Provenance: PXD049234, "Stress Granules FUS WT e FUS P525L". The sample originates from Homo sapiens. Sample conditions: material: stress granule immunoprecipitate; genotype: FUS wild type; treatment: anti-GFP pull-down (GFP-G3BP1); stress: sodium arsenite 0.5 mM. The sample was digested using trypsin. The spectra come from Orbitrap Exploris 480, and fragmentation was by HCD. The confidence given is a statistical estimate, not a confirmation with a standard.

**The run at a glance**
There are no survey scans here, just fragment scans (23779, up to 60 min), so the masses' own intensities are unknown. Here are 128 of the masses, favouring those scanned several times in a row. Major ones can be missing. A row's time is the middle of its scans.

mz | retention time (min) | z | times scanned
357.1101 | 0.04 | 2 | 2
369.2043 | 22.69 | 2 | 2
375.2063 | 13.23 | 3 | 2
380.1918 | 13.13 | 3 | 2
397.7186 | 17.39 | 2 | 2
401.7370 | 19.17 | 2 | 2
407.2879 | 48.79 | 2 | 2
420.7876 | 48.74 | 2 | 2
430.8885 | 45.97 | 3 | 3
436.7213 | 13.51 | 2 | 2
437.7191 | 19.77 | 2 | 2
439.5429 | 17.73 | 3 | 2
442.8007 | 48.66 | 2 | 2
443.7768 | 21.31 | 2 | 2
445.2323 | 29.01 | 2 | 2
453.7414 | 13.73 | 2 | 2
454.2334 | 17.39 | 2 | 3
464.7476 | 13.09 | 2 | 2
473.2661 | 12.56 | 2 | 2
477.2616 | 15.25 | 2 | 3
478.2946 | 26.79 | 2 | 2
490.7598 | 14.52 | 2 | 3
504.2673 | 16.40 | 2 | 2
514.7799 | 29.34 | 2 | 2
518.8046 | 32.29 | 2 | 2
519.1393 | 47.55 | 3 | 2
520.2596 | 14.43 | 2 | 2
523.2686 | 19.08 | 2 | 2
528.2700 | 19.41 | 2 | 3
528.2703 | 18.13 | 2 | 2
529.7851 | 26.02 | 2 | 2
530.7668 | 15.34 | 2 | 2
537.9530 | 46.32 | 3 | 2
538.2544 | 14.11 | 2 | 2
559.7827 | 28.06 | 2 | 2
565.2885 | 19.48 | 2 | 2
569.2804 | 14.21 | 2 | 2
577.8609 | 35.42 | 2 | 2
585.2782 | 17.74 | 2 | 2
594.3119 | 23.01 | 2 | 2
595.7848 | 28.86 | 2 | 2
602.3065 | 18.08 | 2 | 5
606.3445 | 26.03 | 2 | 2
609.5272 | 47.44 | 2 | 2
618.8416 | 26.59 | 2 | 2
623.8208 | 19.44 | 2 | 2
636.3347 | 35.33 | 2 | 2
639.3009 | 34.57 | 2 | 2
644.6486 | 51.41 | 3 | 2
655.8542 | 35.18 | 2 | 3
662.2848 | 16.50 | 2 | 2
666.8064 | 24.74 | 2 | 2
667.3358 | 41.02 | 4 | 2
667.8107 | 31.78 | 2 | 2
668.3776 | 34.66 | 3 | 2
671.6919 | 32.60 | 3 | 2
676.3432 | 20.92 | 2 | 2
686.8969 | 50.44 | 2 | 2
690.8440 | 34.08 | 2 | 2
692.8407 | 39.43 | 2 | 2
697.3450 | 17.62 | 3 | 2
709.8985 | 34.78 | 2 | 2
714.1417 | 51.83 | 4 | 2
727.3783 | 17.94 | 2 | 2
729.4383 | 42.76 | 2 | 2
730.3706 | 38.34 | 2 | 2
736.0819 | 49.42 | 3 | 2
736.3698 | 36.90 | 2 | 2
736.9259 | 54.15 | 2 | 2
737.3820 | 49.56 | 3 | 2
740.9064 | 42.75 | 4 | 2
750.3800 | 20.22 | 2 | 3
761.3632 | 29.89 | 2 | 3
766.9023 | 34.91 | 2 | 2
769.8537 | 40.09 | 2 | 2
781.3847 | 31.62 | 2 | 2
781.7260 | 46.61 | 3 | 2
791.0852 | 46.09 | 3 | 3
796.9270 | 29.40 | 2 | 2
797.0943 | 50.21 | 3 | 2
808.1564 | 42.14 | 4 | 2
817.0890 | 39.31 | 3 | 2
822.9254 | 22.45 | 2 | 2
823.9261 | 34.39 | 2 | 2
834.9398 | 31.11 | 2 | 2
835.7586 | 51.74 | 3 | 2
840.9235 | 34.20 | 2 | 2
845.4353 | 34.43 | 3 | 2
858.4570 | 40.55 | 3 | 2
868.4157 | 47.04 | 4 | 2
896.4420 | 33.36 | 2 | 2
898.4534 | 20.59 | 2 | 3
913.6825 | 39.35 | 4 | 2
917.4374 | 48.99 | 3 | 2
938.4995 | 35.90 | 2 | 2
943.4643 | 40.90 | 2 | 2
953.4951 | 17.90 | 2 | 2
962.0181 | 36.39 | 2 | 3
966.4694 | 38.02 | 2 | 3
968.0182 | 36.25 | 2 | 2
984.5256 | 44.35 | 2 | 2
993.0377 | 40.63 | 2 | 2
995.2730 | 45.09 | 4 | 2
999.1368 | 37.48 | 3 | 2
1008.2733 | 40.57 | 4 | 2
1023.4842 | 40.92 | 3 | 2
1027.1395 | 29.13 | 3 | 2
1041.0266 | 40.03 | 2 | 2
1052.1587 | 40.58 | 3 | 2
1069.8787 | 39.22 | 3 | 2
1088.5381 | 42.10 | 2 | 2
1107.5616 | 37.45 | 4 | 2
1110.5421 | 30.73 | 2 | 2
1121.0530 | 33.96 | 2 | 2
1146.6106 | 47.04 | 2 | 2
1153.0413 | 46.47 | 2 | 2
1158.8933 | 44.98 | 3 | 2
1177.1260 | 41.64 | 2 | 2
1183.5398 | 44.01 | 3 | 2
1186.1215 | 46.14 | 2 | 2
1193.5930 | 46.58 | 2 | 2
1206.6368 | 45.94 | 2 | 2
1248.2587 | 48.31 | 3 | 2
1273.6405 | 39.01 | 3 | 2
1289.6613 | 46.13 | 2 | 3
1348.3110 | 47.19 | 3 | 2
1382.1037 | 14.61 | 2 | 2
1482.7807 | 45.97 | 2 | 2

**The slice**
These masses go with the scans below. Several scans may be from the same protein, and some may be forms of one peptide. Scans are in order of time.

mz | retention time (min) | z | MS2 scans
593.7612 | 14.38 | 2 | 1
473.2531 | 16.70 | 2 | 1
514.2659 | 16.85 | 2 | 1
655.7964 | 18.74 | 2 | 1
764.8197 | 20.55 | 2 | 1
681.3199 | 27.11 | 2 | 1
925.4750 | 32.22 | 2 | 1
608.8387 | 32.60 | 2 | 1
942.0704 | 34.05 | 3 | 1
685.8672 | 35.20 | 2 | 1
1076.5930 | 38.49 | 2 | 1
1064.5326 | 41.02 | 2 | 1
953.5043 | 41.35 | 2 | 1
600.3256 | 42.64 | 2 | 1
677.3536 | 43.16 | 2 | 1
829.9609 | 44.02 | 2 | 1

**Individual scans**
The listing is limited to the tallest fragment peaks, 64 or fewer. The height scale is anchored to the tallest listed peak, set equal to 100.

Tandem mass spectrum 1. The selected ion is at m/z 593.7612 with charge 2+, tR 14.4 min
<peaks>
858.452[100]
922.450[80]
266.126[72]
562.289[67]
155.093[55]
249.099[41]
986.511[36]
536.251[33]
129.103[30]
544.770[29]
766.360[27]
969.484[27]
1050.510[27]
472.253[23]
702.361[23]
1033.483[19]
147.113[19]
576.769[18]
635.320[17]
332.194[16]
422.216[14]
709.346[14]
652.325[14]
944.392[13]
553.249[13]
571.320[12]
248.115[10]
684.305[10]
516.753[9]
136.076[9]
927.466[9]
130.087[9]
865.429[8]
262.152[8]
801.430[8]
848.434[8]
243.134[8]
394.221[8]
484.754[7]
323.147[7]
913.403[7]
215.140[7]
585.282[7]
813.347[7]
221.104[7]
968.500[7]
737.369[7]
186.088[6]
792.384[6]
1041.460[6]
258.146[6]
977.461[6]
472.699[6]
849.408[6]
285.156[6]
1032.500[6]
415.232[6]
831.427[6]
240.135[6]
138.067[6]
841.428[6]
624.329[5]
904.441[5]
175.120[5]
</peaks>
Call: LEMEHDQER - 90%
Peak labels:
* 175.12 = y1
* 215.14 = a2
* 243.13 = b2
* 472.70 = y7²⁺
* 684.31 = y5
* 813.35 = y6
* 944.39 = y7

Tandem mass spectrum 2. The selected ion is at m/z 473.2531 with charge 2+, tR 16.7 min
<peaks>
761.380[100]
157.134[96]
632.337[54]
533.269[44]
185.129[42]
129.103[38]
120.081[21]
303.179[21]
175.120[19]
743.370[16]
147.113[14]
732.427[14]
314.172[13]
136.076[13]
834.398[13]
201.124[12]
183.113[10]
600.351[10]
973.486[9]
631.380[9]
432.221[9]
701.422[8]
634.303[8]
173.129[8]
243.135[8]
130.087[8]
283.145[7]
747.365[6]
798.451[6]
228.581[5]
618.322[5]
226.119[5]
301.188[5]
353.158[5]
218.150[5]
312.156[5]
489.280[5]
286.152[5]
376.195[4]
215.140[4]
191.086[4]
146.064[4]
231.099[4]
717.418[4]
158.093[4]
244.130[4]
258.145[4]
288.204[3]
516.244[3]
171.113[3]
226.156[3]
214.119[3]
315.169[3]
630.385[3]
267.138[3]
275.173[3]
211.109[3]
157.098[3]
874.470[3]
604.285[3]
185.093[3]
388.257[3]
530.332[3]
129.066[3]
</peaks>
Call: ALEVTEQR - 99%
Peak labels:
* 157.13 = a2
* 158.09 = y1-NH3
* 173.13 = int VT-CO
* 175.12 = y1
* 183.11 = int VT-H2O
* 185.13 = b2
* 201.12 = int VT
* 215.14 = int LE-CO
* 231.10 = int TE
* 243.14 = int LE
* 267.14 = y4²⁺
* 286.15 = y2-NH3
* 303.18 = y2
* 314.17 = b3
* 432.22 = y3
* 516.24 = y4-NH3
* 533.27 = y4
* 632.34 = y5
* 743.37 = y6-H2O
* 761.38 = y6
* 874.47 = y7

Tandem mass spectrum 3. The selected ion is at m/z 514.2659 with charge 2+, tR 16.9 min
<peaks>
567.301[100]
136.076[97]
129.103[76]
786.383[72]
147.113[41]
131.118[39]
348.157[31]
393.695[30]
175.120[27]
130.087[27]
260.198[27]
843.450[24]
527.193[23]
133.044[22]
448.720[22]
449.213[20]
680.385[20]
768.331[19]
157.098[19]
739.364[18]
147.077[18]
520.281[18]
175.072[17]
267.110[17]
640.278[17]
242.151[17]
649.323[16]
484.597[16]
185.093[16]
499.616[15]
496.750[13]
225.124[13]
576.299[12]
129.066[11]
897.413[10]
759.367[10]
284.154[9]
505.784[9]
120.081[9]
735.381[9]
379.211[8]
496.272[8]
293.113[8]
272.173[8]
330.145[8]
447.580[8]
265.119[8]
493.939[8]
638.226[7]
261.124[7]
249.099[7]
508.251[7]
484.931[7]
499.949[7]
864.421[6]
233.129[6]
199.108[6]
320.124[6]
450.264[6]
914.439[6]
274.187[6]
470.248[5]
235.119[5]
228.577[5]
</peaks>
Call: LQHEMELK - 99%
Peak labels:
* 129.10 = y1-H2O
* 130.09 = y1-NH3
* 147.11 = y1
* 225.12 = b2-NH3
* 242.15 = b2
* 260.20 = y2
* 379.21 = b3
* 393.70 = y6²⁺
* 448.72 = y7-H2O²⁺
* 449.21 = y7-NH3²⁺
* 508.25 = b4
* 520.28 = y4
* 527.19 = int HEME
* 649.32 = y5
* 768.33 = b6
* 786.38 = y6
* 897.41 = y7-NH3
* 914.44 = y7

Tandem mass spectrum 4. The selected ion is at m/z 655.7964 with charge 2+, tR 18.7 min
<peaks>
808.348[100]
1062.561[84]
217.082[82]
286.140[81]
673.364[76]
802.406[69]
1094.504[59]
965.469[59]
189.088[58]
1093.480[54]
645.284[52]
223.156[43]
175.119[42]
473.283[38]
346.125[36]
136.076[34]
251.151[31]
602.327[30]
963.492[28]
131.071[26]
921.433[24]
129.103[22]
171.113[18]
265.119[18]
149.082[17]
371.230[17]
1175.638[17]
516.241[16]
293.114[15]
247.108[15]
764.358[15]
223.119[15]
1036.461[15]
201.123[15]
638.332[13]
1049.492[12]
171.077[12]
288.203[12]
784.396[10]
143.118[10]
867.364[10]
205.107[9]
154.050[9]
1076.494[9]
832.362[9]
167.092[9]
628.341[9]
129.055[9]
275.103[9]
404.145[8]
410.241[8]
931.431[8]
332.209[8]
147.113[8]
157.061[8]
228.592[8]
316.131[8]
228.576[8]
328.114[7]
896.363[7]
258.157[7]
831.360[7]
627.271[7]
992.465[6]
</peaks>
Call: SEEYEAEGQLR - 99%
Peak labels:
* 136.08 = imm Y
* 175.12 = y1
* 189.09 = a2
* 217.08 = b2
* 288.20 = y2
* 328.11 = b3-H2O
* 346.13 = b3
* 473.28 = y4
* 602.33 = y5
* 673.36 = y6
* 784.40 = y7-H2O
* 802.41 = y7
* 965.47 = y8
* 1076.49 = y9-H2O
* 1094.50 = y9

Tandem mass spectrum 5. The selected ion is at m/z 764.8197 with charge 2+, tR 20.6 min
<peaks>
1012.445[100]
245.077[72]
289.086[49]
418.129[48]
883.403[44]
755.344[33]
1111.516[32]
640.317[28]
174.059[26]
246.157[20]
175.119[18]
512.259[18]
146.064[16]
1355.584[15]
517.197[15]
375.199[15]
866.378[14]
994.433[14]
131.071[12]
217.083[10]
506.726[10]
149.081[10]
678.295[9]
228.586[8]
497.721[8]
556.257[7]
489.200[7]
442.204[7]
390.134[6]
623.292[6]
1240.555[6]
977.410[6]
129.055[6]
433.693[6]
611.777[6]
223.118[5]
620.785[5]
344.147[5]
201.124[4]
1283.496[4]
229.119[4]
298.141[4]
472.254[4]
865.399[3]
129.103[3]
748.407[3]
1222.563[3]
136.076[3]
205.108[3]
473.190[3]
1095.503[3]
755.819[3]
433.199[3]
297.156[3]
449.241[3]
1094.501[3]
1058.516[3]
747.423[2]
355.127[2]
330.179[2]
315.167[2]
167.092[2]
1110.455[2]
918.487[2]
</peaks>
Call: [Acetyl]-MDEVEQDQHEAR - 99%
Peak labels:
* 146.06 = a1
* 174.06 = b1
* 175.12 = y1
* 201.12 = int EV-CO
* 217.08 = int DE-CO
* 229.12 = int EV
* 245.08 = int DE
* 246.16 = y2
* 289.09 = b2
* 344.15 = int DEV
* 375.20 = y3
* 390.13 = a3
* 418.13 = b3
* 433.20 = y7-H2O²⁺
* 433.69 = y7-NH3²⁺
* 442.20 = y7²⁺
* 473.19 = int DEVE
* 489.20 = a4
* 497.72 = y8-H2O²⁺
* 506.73 = y8²⁺
* 512.26 = y4
* 517.20 = b4
* 556.26 = y9²⁺
* 611.78 = y10-H2O²⁺
* 620.79 = y10²⁺
* 623.29 = y5-NH3
* 640.32 = y5
* 678.30 = y11²⁺
* 755.34 = y6
* 755.82 = precursor-H2O²⁺
* 865.40 = y7-H2O
* 866.38 = y7-NH3
* 883.40 = y7
* 994.43 = y8-H2O
* 1012.45 = y8
* 1111.52 = y9
* 1240.56 = y10
* 1283.50 = b10
* 1355.58 = y11

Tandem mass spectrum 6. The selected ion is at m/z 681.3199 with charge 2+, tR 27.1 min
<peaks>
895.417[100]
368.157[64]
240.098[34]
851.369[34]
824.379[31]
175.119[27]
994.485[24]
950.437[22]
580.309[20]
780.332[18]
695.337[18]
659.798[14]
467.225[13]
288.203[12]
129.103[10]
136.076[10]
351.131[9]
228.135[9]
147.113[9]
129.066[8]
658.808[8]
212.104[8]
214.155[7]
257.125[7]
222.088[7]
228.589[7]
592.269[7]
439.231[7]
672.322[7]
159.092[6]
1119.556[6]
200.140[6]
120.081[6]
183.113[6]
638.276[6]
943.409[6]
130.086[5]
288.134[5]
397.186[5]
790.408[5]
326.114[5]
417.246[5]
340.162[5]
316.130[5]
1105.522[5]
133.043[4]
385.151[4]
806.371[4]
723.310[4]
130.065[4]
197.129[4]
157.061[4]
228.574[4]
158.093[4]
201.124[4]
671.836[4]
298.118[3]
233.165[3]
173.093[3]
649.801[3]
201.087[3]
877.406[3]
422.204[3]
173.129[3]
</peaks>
Call: [Gln->pyro-Glu]-QQQVAEDYELR - 99%
Peak labels:
* 136.08 = imm Y
* 158.09 = y1-NH3
* 173.09 = int AE-CO
* 175.12 = y1
* 200.14 = int QV-CO
* 201.09 = int AE
* 212.10 = a2
* 222.09 = b2-H2O
* 228.14 = int QV
* 240.10 = b2
* 257.13 = int QQ
* 288.20 = y2
* 340.16 = a3
* 351.13 = b3-NH3
* 368.16 = b3
* 417.25 = y3
* 439.23 = a4
* 467.23 = b4
* 580.31 = y4
* 672.32 = precursor-H2O²⁺
* 695.34 = y5
* 806.37 = y6-H2O
* 824.38 = y6
* 877.41 = y7-H2O
* 895.42 = y7
* 994.49 = y8
* 1105.52 = y9-NH3

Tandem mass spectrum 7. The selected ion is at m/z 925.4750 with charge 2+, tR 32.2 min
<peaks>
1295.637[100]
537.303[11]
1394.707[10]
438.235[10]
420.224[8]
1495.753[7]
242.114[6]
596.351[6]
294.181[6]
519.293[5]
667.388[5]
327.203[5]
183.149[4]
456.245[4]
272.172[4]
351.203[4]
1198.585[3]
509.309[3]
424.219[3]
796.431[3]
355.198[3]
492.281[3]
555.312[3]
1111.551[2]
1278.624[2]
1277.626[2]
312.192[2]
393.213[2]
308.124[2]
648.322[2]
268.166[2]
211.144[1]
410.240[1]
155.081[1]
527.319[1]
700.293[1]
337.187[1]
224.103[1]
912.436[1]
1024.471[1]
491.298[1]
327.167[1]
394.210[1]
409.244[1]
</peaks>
Call: SGPLTVPSWEEAPQVPR - 99%
Peak labels:
* 155.08 = int GP
* 183.15 = int PL-CO
* 211.14 = int PL
* 224.10 = b3-H2O
* 242.11 = b3
* 268.17 = int GPL
* 272.17 = y2
* 294.18 = int PLT-H2O
* 312.19 = int PLT
* 327.20 = a4
* 337.19 = b4-H2O
* 355.20 = b4
* 438.24 = b5-H2O
* 456.25 = b5
* 527.32 = a6
* 537.30 = b6-H2O
* 555.31 = b6
* 596.35 = y5
* 648.32 = y11²⁺
* 667.39 = y6
* 700.29 = int PSWEEA
* 796.43 = y7
* 1111.55 = y9
* 1198.59 = y10
* 1277.63 = y11-H2O
* 1278.62 = y11-H2O isotope
* 1295.64 = y11
* 1394.71 = y12
* 1495.75 = y13

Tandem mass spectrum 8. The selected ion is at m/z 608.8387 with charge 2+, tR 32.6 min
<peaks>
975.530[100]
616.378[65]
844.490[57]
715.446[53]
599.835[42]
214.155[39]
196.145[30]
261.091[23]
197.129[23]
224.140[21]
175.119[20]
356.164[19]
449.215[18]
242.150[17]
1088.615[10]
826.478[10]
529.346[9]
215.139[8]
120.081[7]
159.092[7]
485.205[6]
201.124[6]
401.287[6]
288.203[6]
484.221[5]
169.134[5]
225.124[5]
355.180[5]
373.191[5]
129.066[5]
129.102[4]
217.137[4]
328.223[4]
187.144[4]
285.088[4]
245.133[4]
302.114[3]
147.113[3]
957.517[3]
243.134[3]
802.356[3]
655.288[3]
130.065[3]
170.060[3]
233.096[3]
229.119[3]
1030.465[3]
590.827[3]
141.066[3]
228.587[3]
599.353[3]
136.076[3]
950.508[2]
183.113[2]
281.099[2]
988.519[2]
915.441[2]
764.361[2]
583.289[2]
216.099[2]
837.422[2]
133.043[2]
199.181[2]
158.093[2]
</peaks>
Call: QLMEVSQLLR - 99%
Peak labels:
* 158.09 = y1-NH3
* 175.12 = y1
* 201.12 = int EV-CO
* 214.16 = a2
* 216.10 = int SQ
* 217.14 = int LM-CO
* 224.14 = b2-H2O
* 225.12 = b2-NH3
* 229.12 = int EV
* 233.10 = int ME-CO
* 242.15 = b2
* 245.13 = int LM
* 261.09 = int ME
* 288.20 = y2
* 355.18 = b3-H2O
* 356.16 = b3-NH3
* 373.19 = b3
* 401.29 = y3
* 484.22 = b4-H2O
* 485.21 = b4-NH3
* 529.35 = y4
* 583.29 = b5-H2O
* 599.35 = y5-NH3
* 599.84 = precursor-H2O²⁺
* 616.38 = y5
* 715.45 = y6
* 826.48 = y7-H2O
* 844.49 = y7
* 957.52 = y8-H2O
* 975.53 = y8
* 1088.62 = y9

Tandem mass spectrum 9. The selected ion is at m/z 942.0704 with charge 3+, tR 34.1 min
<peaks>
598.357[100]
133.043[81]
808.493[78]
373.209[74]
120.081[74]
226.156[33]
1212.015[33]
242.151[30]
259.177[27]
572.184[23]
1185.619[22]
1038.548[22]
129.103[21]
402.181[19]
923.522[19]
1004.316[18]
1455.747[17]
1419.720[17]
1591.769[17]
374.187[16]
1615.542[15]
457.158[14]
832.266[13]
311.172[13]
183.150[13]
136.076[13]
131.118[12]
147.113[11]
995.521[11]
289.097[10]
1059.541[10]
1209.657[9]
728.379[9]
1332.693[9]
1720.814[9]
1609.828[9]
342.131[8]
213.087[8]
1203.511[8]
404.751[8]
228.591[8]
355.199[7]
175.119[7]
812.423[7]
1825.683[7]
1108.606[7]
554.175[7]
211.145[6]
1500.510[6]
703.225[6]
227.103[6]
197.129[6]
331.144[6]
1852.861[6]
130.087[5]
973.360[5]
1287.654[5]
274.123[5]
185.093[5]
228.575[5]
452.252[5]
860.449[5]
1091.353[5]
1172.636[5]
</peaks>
Call: AGLC[Carbamidomethyl]PDEDDMEGDSFFDDPIPKPEK - 99%
Peak labels:
* 120.08 = imm F
* 129.10 = y1-H2O
* 130.09 = y1-NH3
* 133.04 = imm C(cam)
* 147.11 = y1
* 183.15 = int PI-CO
* 185.09 = int PD-CO
* 211.15 = int PI
* 213.09 = int PD
* 226.16 = int PK
* 227.10 = int PE
* 242.15 = b3
* 274.12 = int LC[Carbamidomethyl]
* 331.14 = int GLC[Carbamidomethyl]
* 342.13 = int PDE
* 355.20 = y3-H2O
* 373.21 = y3
* 374.19 = a4
* 402.18 = b4
* 404.75 = y7²⁺
* 452.25 = int PKPE
* 457.16 = int PDED
* 572.18 = int PDEDD
* 598.36 = y5
* 703.23 = int PDEDDM
* 808.49 = y7
* 923.52 = y8
* 973.36 = b9
* 1038.55 = y9
* 1185.62 = y10
* 1203.51 = y21-NH3²⁺
* 1212.02 = y21²⁺
* 1332.69 = y11
* 1419.72 = y12
* 1591.77 = y14
* 1720.81 = y15

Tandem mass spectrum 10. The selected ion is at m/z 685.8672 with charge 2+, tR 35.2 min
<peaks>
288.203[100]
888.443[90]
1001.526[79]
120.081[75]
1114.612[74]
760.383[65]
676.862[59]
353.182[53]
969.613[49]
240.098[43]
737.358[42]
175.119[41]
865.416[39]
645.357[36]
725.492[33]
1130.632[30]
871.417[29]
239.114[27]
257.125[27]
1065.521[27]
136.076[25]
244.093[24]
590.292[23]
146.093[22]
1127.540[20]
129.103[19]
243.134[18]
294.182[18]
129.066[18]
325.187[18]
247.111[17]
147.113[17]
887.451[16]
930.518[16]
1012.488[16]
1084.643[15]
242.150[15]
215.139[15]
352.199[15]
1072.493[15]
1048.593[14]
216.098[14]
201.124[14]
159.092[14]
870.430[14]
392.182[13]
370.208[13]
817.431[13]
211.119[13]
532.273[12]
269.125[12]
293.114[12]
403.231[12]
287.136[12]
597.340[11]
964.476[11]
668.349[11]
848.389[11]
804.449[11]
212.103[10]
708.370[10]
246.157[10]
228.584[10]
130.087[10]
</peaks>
Call: QQLLQDLEDLR - 99%
Peak labels:
* 175.12 = y1
* 215.14 = int LE-CO
* 216.10 = int QD-CO
* 239.11 = b2-H2O
* 240.10 = b2-NH3
* 242.15 = int QL
* 243.13 = int LE
* 244.09 = int QD
* 257.13 = b2
* 288.20 = y2
* 352.20 = b3-H2O
* 353.18 = b3-NH3
* 370.21 = b3
* 403.23 = y3
* 532.27 = y4
* 645.36 = y5
* 676.86 = precursor-H2O²⁺
* 708.37 = b6-H2O
* 760.38 = y6
* 870.43 = y7-H2O
* 871.42 = y7-NH3
* 888.44 = y7
* 1001.53 = y8
* 1065.52 = b9-H2O
* 1114.61 = y9

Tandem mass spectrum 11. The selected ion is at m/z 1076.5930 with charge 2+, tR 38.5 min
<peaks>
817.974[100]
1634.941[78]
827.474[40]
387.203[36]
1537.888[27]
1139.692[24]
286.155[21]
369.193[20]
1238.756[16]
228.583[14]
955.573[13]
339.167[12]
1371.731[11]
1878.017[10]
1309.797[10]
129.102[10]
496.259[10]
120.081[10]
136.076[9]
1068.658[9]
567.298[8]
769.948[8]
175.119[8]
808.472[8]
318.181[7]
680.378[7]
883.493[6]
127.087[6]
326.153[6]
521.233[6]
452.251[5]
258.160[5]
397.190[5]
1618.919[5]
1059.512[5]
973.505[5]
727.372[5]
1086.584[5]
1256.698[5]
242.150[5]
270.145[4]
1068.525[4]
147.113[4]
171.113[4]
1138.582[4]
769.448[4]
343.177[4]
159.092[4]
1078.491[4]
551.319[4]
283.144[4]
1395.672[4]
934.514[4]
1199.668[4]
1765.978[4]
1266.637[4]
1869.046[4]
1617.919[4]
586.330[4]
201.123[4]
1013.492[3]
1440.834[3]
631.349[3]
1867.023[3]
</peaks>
Call: VWTMPPMAVALKPVLQQSR - 99%
Peak labels:
* 159.09 = imm W
* 171.11 = int AV
* 175.12 = y1
* 242.15 = int LQ
* 258.16 = a2
* 286.16 = b2
* 326.15 = int MPP
* 369.19 = b3-H2O
* 387.20 = b3
* 397.19 = int PPMA
* 496.26 = int PPMAV
* 567.30 = int PPMAVA
* 631.35 = y5
* 769.45 = y14²⁺
* 827.47 = y7
* 883.49 = y16²⁺
* 955.57 = y8
* 1013.49 = b9
* 1068.66 = y9
* 1139.69 = y10
* 1238.76 = y11
* 1309.80 = y12
* 1440.83 = y13
* 1537.89 = y14
* 1765.98 = y16
* 1867.02 = y17

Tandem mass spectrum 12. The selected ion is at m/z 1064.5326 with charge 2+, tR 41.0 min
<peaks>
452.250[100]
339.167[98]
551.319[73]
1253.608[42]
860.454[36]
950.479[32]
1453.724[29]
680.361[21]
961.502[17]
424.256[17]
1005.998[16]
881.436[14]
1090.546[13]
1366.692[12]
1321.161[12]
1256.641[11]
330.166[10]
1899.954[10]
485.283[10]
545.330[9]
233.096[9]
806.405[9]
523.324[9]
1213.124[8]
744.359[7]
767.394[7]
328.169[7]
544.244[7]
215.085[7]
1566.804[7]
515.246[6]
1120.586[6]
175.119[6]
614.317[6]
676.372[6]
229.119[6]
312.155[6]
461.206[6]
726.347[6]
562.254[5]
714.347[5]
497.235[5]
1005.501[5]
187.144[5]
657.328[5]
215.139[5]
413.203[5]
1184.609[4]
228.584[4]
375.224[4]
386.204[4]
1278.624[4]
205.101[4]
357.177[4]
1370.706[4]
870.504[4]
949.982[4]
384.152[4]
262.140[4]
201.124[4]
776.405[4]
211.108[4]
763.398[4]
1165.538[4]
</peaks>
Call: MTLDTLSIYETPSMGLLDK - 99%
Peak labels:
* 205.10 = a2
* 215.09 = b2-H2O
* 233.10 = b2
* 262.14 = y2
* 312.16 = int TLD-H2O
* 328.17 = b3-H2O
* 330.17 = int TLD
* 375.22 = y3
* 461.21 = b4
* 544.24 = b5-H2O
* 545.33 = y5
* 562.25 = b5
* 657.33 = b6-H2O
* 676.37 = y6
* 744.36 = b7-H2O
* 763.40 = y7
* 860.45 = y8
* 961.50 = y9
* 1090.55 = y10
* 1253.61 = y11
* 1366.69 = y12
* 1453.72 = y13
* 1566.80 = y14

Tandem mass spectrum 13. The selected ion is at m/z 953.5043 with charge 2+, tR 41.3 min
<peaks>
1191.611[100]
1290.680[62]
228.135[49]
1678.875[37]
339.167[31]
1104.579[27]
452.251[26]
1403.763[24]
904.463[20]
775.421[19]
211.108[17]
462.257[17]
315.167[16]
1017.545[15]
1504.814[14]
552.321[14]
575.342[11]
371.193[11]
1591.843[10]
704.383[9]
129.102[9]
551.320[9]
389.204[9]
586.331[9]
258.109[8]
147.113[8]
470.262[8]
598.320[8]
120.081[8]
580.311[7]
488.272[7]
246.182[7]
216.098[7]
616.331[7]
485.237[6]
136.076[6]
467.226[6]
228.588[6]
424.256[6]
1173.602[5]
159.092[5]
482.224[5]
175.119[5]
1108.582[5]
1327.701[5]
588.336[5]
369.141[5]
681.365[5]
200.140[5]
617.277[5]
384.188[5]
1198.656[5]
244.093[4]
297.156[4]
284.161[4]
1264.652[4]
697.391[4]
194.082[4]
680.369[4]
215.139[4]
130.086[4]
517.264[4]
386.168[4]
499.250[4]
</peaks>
Call: VQSSTLVSSLEAELSEVK - 99%
Peak labels:
* 129.10 = y1-H2O
* 130.09 = y1-NH3
* 147.11 = y1
* 200.14 = a2
* 211.11 = b2-NH3
* 215.14 = int TL
* 216.10 = int QS
* 228.14 = b2
* 246.18 = y2
* 297.16 = b3-H2O
* 315.17 = b3
* 384.19 = b4-H2O
* 389.20 = int SSTL
* 462.26 = y4
* 485.24 = b5-H2O
* 575.34 = y5
* 588.34 = a6
* 598.32 = b6-H2O
* 616.33 = b6
* 697.39 = b7-H2O
* 704.38 = y6
* 775.42 = y7
* 904.46 = y8
* 1017.55 = y9
* 1104.58 = y10
* 1173.60 = y11-H2O
* 1191.61 = y11
* 1290.68 = y12
* 1403.76 = y13
* 1504.81 = y14
* 1591.84 = y15
* 1678.88 = y16

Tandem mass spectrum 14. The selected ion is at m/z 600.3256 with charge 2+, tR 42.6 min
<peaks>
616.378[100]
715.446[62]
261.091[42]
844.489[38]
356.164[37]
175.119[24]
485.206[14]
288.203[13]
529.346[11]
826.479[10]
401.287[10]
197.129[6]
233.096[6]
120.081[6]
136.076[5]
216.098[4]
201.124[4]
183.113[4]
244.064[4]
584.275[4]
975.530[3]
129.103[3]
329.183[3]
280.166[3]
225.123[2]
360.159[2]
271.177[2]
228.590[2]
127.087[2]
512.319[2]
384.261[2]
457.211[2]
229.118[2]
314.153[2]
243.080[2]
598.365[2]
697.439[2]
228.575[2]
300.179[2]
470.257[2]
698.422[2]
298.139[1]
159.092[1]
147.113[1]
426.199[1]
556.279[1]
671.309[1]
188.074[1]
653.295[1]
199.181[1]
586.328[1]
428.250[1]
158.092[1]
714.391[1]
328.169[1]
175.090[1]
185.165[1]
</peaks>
Relative to scan 8, this peptide measures about 17.03 Da lighter. Shared peaks include that scan's y1, y2, y3, y4, y5, y6, y7 and y8. Moved by the same mass: scan 8's b2 to 225.12, b3 to 356.16.
Call: [Gln->pyro-Glu]-QLMEVSQLLR - 99%
Peak labels:
* 158.09 = y1-NH3
* 175.12 = y1
* 197.13 = a2
* 201.12 = int EV-CO
* 216.10 = int SQ
* 225.12 = b2
* 229.12 = int EV
* 233.10 = int ME-CO
* 243.08 = int ME-H2O
* 261.09 = int ME
* 271.18 = y2-NH3
* 288.20 = y2
* 300.18 = y5-NH3²⁺
* 328.17 = a3
* 329.18 = int SQL
* 356.16 = b3
* 360.16 = int MEV
* 384.26 = y3-NH3
* 401.29 = y3
* 428.25 = int VSQL
* 457.21 = a4
* 485.21 = b4
* 512.32 = y4-NH3
* 529.35 = y4
* 556.28 = a5
* 584.28 = b5
* 598.37 = y5-H2O
* 616.38 = y5
* 653.30 = b6-H2O
* 671.31 = b6
* 697.44 = y6-H2O
* 698.42 = y6-NH3
* 715.45 = y6
* 826.48 = y7-H2O
* 844.49 = y7
* 975.53 = y8

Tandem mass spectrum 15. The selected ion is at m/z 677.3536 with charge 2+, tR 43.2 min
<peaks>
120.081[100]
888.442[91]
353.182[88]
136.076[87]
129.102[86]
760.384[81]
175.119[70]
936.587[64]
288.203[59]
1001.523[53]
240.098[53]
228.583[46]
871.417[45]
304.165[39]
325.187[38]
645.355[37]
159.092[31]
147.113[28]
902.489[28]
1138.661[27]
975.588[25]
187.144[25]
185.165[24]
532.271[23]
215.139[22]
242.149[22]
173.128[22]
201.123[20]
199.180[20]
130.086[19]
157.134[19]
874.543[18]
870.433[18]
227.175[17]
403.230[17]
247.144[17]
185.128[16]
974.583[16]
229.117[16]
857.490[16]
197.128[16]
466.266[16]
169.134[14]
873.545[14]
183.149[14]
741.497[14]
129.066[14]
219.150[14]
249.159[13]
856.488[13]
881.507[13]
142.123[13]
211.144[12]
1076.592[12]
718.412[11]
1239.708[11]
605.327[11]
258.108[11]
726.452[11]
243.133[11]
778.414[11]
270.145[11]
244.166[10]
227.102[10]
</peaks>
Compared with scan 10, the neutral mass is about 17.03 Da lighter. The peaks in common include scan 10's y1, y2, y3, y4, y5, y6, y7 and y8. Shifted by that mass: that scan's b2 to 240.10, b3 to 353.18.
Call: [Gln->pyro-Glu]-QQLLQDLEDLR - 99%
Peak labels:
* 175.12 = y1
* 240.10 = b2
* 288.20 = y2
* 325.19 = a3
* 353.18 = b3
* 403.23 = y3
* 466.27 = b4
* 532.27 = y4
* 645.36 = y5
* 760.38 = y6
* 870.43 = y7-H2O
* 871.42 = y7-NH3
* 888.44 = y7
* 1001.52 = y8

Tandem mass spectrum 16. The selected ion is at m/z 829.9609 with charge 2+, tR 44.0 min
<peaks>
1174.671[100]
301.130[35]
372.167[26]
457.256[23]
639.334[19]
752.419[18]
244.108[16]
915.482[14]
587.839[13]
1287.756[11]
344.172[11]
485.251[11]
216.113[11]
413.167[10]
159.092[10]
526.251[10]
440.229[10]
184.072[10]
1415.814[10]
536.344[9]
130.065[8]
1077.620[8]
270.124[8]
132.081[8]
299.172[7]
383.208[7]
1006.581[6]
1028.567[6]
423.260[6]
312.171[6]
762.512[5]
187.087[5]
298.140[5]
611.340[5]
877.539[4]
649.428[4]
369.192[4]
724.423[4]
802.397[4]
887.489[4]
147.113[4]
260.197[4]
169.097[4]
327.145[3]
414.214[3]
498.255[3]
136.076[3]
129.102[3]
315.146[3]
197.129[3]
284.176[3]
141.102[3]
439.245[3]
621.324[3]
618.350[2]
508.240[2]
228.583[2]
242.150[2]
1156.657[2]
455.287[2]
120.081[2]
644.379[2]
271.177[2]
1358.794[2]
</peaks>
Call: GWGALPAEDLLLYLK - 99%
Peak labels:
* 129.10 = y1-H2O
* 136.08 = imm Y
* 141.10 = int PA-CO
* 147.11 = y1
* 159.09 = imm W
* 169.10 = int PA
* 216.11 = a2
* 242.15 = int GAL
* 244.11 = b2
* 260.20 = y2
* 298.14 = int PAE
* 301.13 = b3
* 315.15 = int WGA
* 344.17 = a4
* 372.17 = b4
* 413.17 = int PAED
* 423.26 = y3
* 455.29 = int DLLL
* 457.26 = a5
* 485.25 = b5
* 526.25 = int PAEDL
* 536.34 = y4
* 587.84 = y10²⁺
* 639.33 = int PAEDLL
* 644.38 = y11²⁺
* 649.43 = y5
* 762.51 = y6
* 877.54 = y7
* 1006.58 = y8
* 1077.62 = y9
* 1156.66 = y10-H2O
* 1174.67 = y10
* 1287.76 = y11
* 1358.79 = y12
* 1415.81 = y13

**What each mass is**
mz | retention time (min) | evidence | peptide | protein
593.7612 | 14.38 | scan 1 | LEMEHDQER | NIN
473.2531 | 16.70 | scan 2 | ALEVTEQR | a variant or close relative of NIN
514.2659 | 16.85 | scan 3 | LQHEMELK | NIN
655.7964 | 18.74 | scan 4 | SEEYEAEGQLR | NIN
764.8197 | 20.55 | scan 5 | [Acetyl]-MDEVEQDQHEAR | NIN
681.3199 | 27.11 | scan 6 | [Gln->pyro-Glu]-QQQVAEDYELR | CNTROB
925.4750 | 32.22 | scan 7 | SGPLTVPSWEEAPQVPR | CNTROB
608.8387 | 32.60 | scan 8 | QLMEVSQLLR | CNTROB
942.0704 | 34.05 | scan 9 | AGLC[Carbamidomethyl]PDEDDMEGDSFFDDPIPKPEK | CEP43
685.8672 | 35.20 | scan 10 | QQLLQDLEDLR | NIN
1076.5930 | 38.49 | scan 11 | VWTMPPMAVALKPVLQQSR | CNTROB
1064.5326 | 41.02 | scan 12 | MTLDTLSIYETPSMGLLDK | EIF3B
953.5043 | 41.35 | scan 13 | VQSSTLVSSLEAELSEVK | NIN
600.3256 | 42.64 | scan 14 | [Gln->pyro-Glu]-QLMEVSQLLR | CNTROB
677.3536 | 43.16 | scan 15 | [Gln->pyro-Glu]-QQLLQDLEDLR | NIN
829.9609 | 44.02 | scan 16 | GWGALPAEDLLLYLK | CNTROB

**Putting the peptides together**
- Scans 1, 2, 3, 4, 5, 10, 13 and 15: 7 peptides of Ninein (NIN, Q8N4C6) or of its close relatives.
- Scans 6, 7, 8, 11, 14 and 16: 5 peptides of Centrobin (CNTROB, Q8N137). These scans cover residues 514-524, 599-617, 736-752, 803-812 and 818-832 of its 903 residues.